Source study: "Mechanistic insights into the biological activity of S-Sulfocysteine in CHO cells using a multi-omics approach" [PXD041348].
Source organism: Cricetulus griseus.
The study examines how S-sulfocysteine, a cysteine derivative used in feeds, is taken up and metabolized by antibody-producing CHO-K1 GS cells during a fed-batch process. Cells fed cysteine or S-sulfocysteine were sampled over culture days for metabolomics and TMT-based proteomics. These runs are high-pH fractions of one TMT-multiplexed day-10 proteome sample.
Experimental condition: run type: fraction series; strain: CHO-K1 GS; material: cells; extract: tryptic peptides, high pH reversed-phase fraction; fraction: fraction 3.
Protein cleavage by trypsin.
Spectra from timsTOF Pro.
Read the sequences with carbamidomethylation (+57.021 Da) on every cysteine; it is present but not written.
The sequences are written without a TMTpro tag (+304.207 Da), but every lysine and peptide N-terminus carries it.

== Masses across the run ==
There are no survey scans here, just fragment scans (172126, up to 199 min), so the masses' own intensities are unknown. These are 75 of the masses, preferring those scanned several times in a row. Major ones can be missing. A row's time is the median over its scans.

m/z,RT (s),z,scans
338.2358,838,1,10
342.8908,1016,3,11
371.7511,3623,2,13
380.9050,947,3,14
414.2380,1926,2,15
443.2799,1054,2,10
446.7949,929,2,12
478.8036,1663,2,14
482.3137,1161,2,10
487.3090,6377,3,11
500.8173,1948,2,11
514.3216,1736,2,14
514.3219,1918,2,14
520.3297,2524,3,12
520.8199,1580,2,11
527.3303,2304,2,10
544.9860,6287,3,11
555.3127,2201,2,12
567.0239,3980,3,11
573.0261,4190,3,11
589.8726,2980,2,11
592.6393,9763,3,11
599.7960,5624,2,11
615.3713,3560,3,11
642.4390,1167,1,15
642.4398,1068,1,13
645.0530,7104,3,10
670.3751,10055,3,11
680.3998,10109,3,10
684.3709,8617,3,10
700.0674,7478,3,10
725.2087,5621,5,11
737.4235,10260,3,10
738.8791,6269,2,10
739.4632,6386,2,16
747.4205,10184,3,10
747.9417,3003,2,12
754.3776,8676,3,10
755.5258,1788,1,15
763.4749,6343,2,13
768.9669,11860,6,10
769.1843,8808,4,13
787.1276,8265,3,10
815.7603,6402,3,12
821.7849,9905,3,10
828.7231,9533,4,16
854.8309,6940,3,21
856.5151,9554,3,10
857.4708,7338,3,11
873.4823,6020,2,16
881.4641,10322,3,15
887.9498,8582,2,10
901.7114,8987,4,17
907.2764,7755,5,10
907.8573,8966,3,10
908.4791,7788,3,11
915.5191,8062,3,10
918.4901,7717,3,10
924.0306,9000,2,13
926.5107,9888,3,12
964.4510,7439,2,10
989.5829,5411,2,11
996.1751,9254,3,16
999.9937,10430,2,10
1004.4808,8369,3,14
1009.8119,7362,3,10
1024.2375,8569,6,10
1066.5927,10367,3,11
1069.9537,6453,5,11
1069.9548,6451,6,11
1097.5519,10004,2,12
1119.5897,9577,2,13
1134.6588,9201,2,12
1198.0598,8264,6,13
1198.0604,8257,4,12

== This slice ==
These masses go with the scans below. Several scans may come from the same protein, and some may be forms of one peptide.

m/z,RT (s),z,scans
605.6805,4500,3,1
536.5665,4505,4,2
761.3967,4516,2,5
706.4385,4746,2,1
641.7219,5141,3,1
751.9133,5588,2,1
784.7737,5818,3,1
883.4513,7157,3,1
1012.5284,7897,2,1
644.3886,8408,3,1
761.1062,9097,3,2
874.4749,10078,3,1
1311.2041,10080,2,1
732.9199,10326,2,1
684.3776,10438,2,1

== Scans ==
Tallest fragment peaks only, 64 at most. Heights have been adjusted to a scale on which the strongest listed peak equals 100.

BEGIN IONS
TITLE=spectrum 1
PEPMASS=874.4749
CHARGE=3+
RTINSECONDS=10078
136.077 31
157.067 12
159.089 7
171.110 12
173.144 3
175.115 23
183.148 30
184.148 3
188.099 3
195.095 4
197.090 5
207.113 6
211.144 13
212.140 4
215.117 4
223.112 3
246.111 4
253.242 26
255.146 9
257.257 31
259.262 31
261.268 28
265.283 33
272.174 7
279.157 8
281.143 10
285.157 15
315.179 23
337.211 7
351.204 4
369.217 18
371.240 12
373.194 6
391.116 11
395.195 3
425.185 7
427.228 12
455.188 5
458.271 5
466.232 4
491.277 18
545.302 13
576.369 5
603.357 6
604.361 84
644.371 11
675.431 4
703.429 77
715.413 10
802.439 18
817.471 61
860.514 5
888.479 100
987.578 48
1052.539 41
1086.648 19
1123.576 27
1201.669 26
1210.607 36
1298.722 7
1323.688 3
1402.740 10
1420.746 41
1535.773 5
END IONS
Fragment matches:
ion	m/z
y2 +PR	272.174
y3 +V	371.240
y4 +S	458.271
y5 +S	545.302
y6 +V	644.371
y7 +A	715.413
y8 +S	802.439
y10 +YS	1052.539
y11 +A	1123.576
y12 +S	1210.607
y13 +L	1323.688
y14 +P	1420.746
y15 +D	1535.773
b2 +DA	491.277
b3 +L	604.361
b4 +V	703.429
b5 +N	817.471
b7 +AV	987.578
b8 +V	1086.648
b9 +D	1201.669
b10 +P	1298.722
y2-NH3	255.146
y14-H2O	1402.740
a3	576.369
a4	675.431
internal-PL-CO	183.148
internal-PL	211.144
internal-VNA	285.157
immonium Y	136.077
Proposed sequence: DALVNAVVDPLSAYSSAVSSVPR [99%]
From: a variant or close relative of Protein transport protein Sec24A isoform X3 (Sec24a, A0A8C2MUY0)

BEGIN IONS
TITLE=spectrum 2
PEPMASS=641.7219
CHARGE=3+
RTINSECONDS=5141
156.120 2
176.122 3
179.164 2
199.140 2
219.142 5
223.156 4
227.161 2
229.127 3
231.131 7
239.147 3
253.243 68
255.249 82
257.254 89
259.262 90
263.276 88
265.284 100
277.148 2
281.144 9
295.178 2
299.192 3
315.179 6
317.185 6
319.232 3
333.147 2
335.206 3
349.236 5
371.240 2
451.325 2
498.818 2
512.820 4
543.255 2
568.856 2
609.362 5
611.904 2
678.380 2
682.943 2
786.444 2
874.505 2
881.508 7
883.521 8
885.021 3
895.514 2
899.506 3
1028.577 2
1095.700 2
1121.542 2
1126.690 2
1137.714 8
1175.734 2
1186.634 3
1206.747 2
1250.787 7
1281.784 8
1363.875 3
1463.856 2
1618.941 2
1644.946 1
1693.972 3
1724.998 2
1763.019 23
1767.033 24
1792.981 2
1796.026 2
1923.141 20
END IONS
Fragment matches:
ion	m/z
y6	786.444
y8 +EL	1028.577
y10 +GT	1186.634
b4++	512.820
b5 +L	1137.714
b6 +L	1250.787
b7 +L	1363.875
y4-NH3	543.255
y7-H2O	881.508
parent	1923.141
Proposed sequence: KGTELLLQQER [90%]
From: Leucyl-cystinyl aminopeptidase (H671_2g6297, A0A061IDG6)

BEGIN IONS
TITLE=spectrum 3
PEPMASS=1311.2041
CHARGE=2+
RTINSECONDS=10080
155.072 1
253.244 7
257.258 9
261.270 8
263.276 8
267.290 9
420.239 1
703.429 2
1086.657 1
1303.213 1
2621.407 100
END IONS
Fragment matches:
ion	m/z
b1 +D	420.239
b4 +ALV	703.429
b8	1086.657
parent	2621.407
Proposed sequence: DALVNAVVDPLSAYSSAVSSVPR [60%]; alternatively anything else [40%]
From: a variant or close relative of Protein transport protein Sec24A isoform X3 (Sec24a, A0A8C2MUY0), if the peptide is right

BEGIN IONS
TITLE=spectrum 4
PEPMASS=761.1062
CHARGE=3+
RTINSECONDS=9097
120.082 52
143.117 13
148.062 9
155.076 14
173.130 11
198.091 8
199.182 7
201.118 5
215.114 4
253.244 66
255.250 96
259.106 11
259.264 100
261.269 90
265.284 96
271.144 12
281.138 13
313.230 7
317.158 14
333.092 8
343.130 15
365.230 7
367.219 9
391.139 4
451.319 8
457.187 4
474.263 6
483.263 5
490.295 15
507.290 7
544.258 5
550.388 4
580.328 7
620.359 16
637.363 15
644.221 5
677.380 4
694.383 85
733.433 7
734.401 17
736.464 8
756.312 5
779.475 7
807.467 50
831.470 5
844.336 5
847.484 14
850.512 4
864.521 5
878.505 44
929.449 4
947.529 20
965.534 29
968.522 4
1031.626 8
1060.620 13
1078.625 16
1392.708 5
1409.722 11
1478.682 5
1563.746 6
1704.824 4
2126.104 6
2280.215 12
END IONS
Fragment matches:
ion	m/z
y1 +K	451.319
y2 +V	550.388
y3 +W	736.464
y4 +Q	864.521
y11++	831.470
b3 +SDI	620.359
b4 +I	733.433
b5 +N	847.484
Proposed sequence: SDIINLTEQVQWVK [90%]
From: Leucyl-cystinyl aminopeptidase (H671_2g6297, A0A061IDG6)

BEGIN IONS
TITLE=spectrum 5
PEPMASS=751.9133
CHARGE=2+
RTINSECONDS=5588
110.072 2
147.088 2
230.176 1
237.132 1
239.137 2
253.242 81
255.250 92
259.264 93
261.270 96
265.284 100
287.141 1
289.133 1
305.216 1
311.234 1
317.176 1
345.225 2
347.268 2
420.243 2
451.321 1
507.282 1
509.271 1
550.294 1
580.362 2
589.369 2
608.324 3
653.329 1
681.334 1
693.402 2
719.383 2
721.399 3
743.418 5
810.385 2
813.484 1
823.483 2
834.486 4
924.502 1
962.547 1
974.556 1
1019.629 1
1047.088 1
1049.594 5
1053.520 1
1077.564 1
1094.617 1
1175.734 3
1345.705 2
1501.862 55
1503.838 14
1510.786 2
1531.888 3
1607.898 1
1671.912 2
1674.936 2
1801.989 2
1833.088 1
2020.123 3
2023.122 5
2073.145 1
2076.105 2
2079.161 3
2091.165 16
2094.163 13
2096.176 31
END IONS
Fragment matches:
ion	m/z
y1 +K	451.321
y2 +E	580.362
b2 +NM	550.294
b3 +M	681.334
b4 +E	810.385
whole tag	305.216
Proposed sequence: NMMEIEK [90%]
From: Solute carrier family 12 member 4 isoform X2 (Slc12a4, A0A8C2M5L5)

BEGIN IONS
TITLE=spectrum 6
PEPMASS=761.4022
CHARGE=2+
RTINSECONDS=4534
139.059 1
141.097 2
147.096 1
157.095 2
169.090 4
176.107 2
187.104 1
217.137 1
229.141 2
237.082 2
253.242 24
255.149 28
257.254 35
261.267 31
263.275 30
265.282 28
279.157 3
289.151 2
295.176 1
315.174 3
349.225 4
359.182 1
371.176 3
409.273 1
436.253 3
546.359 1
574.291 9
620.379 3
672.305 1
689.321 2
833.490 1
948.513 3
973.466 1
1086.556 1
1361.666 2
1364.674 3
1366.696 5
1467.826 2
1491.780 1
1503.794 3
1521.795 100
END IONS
Fragment matches:
ion	m/z
y5	574.291
y6 +D	689.321
y9 +ANV	973.466
y10 +I	1086.556
b1 +M	436.253
b3 +IA	620.379
b5 +NV	833.490
b6 +D	948.513
y2-NH3	255.149
y6-NH3	672.305
parent	1521.795
Proposed sequence: MIANVDTNSPR [90%]
From: Apoptosis regulator BAX (I79_016641, G3HZX7)

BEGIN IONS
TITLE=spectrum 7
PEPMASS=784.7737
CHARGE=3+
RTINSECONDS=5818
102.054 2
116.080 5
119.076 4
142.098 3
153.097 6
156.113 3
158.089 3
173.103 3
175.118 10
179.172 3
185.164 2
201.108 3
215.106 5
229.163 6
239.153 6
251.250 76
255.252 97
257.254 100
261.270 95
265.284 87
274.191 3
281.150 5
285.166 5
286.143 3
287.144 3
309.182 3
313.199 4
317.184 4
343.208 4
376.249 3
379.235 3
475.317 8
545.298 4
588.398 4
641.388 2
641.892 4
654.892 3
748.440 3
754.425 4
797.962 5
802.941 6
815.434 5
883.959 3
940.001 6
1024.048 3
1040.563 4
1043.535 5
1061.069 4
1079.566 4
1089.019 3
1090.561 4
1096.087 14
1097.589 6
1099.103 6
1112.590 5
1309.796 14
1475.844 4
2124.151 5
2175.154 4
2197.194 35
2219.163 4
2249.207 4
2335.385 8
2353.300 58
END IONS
Fragment matches:
ion	m/z
y1 +R	175.118
y2 +V	274.191
y5 +AAE	545.298
y8 +GVN	815.434
y10 +PM	1043.535
y11 +K	1475.844
y12++ +E	802.941
b1 +A	376.249
b2 +V	475.317
b3 +L	588.398
b4 +C	748.440
b6 +EK	1309.796
b9++ +PMG	797.962
immonium E	102.054
Proposed sequence: AVLCEKPMGVNAAEVR [90%]
From: Apoptosis regulator BAX (I79_016641, G3HZX7)

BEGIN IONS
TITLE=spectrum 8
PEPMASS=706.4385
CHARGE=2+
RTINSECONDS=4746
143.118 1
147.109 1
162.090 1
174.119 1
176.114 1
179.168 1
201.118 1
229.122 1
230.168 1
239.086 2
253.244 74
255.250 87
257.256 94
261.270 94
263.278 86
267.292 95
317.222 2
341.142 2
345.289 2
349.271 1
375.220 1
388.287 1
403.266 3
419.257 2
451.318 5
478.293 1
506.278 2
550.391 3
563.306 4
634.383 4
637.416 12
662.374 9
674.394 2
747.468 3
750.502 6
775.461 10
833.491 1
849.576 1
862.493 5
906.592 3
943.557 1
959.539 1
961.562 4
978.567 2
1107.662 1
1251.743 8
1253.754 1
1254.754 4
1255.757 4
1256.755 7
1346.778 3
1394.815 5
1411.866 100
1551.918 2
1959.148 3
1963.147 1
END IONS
Fragment matches:
ion	m/z
y1 +K	451.318
y2 +V	550.391
y3 +S	637.416
y4 +I	750.502
y5 +V	849.576
y6 +G	906.592
b1 +N	419.257
b3 +SG	563.306
b4 +V	662.374
b5 +I	775.461
b6 +S	862.493
b7 +V	961.562
b7-H2O	943.557
a2	478.293
a4	634.383
a5	747.468
parent	1411.866
Proposed sequence: NSGVISVK [90%]
From: Copine-3 (Cpne3, G3I9G3)

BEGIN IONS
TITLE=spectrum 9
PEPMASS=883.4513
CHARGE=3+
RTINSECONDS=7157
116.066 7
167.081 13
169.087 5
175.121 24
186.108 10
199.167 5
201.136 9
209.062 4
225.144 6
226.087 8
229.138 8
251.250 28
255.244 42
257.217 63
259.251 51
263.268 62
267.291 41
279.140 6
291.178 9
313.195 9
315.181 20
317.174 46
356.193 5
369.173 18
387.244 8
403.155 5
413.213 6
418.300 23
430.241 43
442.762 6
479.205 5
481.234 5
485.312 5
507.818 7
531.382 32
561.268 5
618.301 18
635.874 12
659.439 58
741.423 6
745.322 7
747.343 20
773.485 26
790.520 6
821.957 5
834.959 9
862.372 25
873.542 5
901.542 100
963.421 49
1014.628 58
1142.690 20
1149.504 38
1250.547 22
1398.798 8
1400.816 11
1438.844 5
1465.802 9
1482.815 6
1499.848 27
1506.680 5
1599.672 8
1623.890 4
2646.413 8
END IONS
Fragment matches:
ion	m/z
y1 +R	175.121
y4 +PSA	430.241
y6 +GM	618.301
y7 +E	747.343
y8 +D	862.372
y9 +T	963.421
y10 +W	1149.504
y11 +T	1250.547
y13 +QQ	1506.680
b1 +L	418.300
b2 +L	531.382
b3 +Q	659.439
b4 +N	773.485
b5 +Q	901.542
b6 +I	1014.628
b7 +Q	1142.690
b9 +QQ	1398.798
b10 +T	1499.848
y3-H2O	315.181
y4-NH3	413.213
y13-NH3++	745.322
b10-NH3	1482.815
a5	873.542
internal-LQN	356.193
Proposed sequence: LLQNQIQQQTWTDEGMPSAR [99%]
From: Leucyl-cystinyl aminopeptidase (H671_2g6297, A0A061IDG6)

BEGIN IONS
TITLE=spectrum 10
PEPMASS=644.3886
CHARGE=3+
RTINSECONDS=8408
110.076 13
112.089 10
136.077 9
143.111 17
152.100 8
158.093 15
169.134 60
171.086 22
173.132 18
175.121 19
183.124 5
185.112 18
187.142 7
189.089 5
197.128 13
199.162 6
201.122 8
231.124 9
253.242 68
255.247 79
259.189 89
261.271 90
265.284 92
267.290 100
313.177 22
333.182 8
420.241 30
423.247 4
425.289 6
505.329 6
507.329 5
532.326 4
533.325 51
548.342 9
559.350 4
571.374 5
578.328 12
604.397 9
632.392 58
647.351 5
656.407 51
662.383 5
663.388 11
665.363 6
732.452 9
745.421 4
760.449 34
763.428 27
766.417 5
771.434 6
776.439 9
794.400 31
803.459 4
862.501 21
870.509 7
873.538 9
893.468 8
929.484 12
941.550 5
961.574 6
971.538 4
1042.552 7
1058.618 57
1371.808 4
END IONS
Fragment matches:
ion	m/z
y1 +R	175.121
y6	662.383
y7 +T	763.428
y8 +V	862.501
y9 +V	961.574
y10 +P	1058.618
b1 +D	420.241
b2 +L	533.325
b3 +V	632.392
b4 +Q	760.449
b5 +L	873.538
y1-NH3	158.093
y7-H2O	745.421
y8-NH3++	423.247
a2	505.329
a3	604.397
a4	732.452
Proposed sequence: DLVQLPVVTSSTIVR [99%]
From: Protein transport protein Sec24A isoform X3 (Sec24a, A0A8C2MUY0)
Likely also present: CLSEVVAVDPSILAR (3+, m/z 645.03): b2 578.328, y6 656.407, b3 665.363, y7 771.434, b4 794.400, y8 870.509, b5 893.468

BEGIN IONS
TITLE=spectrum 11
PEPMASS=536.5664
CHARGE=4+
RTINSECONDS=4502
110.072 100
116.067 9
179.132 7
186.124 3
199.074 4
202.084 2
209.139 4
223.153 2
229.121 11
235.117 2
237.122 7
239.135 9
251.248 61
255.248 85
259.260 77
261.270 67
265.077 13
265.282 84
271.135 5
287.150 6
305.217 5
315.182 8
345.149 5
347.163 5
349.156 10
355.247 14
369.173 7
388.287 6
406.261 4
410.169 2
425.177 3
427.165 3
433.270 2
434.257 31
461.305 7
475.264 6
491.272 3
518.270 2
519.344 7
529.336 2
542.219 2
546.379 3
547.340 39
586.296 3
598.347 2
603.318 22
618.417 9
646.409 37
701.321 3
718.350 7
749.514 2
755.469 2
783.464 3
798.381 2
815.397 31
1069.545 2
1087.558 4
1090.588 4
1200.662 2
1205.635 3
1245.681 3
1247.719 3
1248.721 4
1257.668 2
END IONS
Fragment matches:
ion	m/z
y4	475.264
y5 +Q	603.318
y6 +D	718.350
y7 +P	815.397
y8 +K	1247.719
b1 +E	434.257
b2 +L	547.340
b3 +V	646.409
b4 +H	783.464
y5-NH3	586.296
y6-NH3	701.321
y7-NH3	798.381
b2-H2O	529.336
a1	406.261
a2	519.344
a3	618.417
a4	755.469
internal-PDQSN	542.219
immonium H	110.072
whole tag	305.217
y8 isotope	1248.721
Proposed sequence: ELVHIKPDQSNVR [99%]
From: Solute carrier family 12 member 4 isoform X2 (Slc12a4, A0A8C2M5L5)

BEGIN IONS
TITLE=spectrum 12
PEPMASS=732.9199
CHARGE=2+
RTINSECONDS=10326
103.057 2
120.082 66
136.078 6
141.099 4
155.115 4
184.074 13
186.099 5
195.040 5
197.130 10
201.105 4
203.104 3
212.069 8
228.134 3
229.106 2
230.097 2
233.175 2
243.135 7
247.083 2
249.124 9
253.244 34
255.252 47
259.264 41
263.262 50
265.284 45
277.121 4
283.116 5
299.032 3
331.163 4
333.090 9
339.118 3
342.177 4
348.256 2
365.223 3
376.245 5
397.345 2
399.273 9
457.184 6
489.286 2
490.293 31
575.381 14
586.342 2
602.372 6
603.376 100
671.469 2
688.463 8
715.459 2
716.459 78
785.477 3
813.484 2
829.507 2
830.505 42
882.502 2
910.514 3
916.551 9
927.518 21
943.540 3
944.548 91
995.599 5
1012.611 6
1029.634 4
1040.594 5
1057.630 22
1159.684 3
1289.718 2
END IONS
Fragment matches:
ion	m/z
b1 +A	376.245
b2 +N	490.293
b3 +L	603.376
b4 +I	716.459
b5 +N	830.505
b6 +N	944.548
b7 +I	1057.630
y2-H2O	243.135
b3-NH3	586.342
b5-NH3	813.484
b6-NH3	927.518
b7-NH3	1040.594
a1	348.256
a3	575.381
a4	688.463
a6	916.551
a7	1029.634
internal-NL	228.134
internal-INN	342.177
immonium F	120.082
Proposed sequence: ANLINNIFEL [99%]
From: Leucyl-cystinyl aminopeptidase (H671_2g6297, A0A061IDG6)

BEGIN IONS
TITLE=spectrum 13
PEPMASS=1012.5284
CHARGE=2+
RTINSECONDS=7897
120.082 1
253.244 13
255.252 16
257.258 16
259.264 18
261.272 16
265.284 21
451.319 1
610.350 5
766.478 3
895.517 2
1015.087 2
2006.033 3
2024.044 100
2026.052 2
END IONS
Fragment matches:
ion	m/z
y1 +K	451.319
y4 +PAF	766.478
y5 +E	895.517
b3 +SAF	610.350
parent	2024.044
immonium F	120.082
Proposed sequence: SAFPCFDEPAFK [90%]
From: Leucyl-cystinyl aminopeptidase (H671_2g6297, A0A061IDG6)

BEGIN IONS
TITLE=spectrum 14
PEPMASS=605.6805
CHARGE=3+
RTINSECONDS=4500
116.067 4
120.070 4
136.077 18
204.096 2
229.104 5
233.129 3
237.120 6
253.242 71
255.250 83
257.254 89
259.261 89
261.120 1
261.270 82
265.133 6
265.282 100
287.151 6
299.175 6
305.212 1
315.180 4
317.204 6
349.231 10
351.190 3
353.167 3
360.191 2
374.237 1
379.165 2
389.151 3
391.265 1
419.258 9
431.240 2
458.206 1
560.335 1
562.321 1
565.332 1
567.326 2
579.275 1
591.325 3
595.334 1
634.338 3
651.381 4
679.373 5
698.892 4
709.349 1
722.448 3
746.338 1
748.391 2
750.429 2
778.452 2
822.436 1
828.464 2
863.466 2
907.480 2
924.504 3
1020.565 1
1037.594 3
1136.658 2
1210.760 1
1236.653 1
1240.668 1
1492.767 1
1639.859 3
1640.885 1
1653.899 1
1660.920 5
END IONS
Fragment matches:
ion	m/z
y3 +KDR	722.448
y5 +SD	924.504
y6 +L	1037.594
y7 +V	1136.658
y9++ +PY	698.892
b1 +N	419.258
b3 +PY	679.373
y5-NH3	907.480
y6-NH3	1020.565
a1	391.265
a3	651.381
immonium Y	136.077
whole tag	305.212
Proposed sequence: NPYVLSDKDR [90%]
From: Leucyl-cystinyl aminopeptidase (H671_2g6297, A0A061IDG6)

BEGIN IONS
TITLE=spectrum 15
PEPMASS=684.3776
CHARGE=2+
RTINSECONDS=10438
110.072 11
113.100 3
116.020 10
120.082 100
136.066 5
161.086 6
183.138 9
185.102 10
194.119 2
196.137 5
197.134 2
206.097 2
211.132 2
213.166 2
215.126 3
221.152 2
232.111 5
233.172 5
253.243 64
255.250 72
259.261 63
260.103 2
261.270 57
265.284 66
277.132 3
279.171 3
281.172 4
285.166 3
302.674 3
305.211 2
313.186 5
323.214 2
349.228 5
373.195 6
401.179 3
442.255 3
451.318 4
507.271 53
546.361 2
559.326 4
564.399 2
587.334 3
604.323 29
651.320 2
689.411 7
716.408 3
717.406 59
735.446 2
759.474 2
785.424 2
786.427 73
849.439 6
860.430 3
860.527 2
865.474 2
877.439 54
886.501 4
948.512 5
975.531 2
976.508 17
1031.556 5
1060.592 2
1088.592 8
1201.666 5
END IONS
Fragment matches:
ion	m/z
y2 +FL	279.171
b2 +SD	507.271
b3 +P	604.323
b4 +L	717.406
b5 +C	877.439
b6 +V	976.508
a4	689.411
a5	849.439
a6	948.512
immonium F	120.082
whole tag	305.211
Proposed sequence: SDPLCVLFL [95%]
From: Copine-3 (Cpne3, G3I9G3)

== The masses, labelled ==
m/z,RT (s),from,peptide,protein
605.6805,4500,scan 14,NPYVLSDKDR,Leucyl-cystinyl aminopeptidase (A0A061IDG6)
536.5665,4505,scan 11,ELVHIKPDQSNVR,Slc12a4
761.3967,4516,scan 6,MIANVDTNSPR,Apoptosis regulator BAX (G3HZX7)
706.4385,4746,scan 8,NSGVISVK,Cpne3
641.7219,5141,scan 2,KGTELLLQQER,Leucyl-cystinyl aminopeptidase (A0A061IDG6)
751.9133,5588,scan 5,NMMEIEK,Slc12a4
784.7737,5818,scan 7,AVLCEKPMGVNAAEVR,Apoptosis regulator BAX (G3HZX7)
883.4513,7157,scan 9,LLQNQIQQQTWTDEGMPSAR,Leucyl-cystinyl aminopeptidase (A0A061IDG6)
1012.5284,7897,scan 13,SAFPCFDEPAFK,Leucyl-cystinyl aminopeptidase (A0A061IDG6)
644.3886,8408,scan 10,DLVQLPVVTSSTIVR,Sec24a
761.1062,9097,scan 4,SDIINLTEQVQWVK,Leucyl-cystinyl aminopeptidase (A0A061IDG6)
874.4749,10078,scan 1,DALVNAVVDPLSAYSSAVSSVPR,a variant or close relative of Sec24a
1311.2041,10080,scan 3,DALVNAVVDPLSAYSSAVSSVPR (uncertain),"a variant or close relative of Sec24a, if the peptide is right"
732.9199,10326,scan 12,ANLINNIFEL,Leucyl-cystinyl aminopeptidase (A0A061IDG6)
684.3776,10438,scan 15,SDPLCVLFL,Cpne3

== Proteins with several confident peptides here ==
- Scans 1 and 10: 2 peptides of Protein transport protein Sec24A isoform X3 (Sec24a, A0A8C2MUY0) or of its close relatives. Scan 3 may belong here too.
- Scans 2, 4, 9, 12, 13 and 14: 6 peptides of Leucyl-cystinyl aminopeptidase (H671_2g6297, A0A061IDG6). These scans cover residues 335-346, 658-668, 712-725, 753-772 and 832-851 of its 1059 residues.
- Scans 5 and 11: 2 peptides of Solute carrier family 12 member 4 isoform X2 (Slc12a4, A0A8C2M5L5). These scans cover residues 751-757 and 1005-1017 of its 1085 residues.
- Scans 6 and 7: 2 peptides of Apoptosis regulator BAX (I79_016641, G3HZX7). These scans cover residues 92-107 and 290-300 of its 521 residues.
- Scans 8 and 15: 2 peptides of Copine-3 (Cpne3, G3I9G3). These scans cover residues 27-35 and 263-270 of its 533 residues.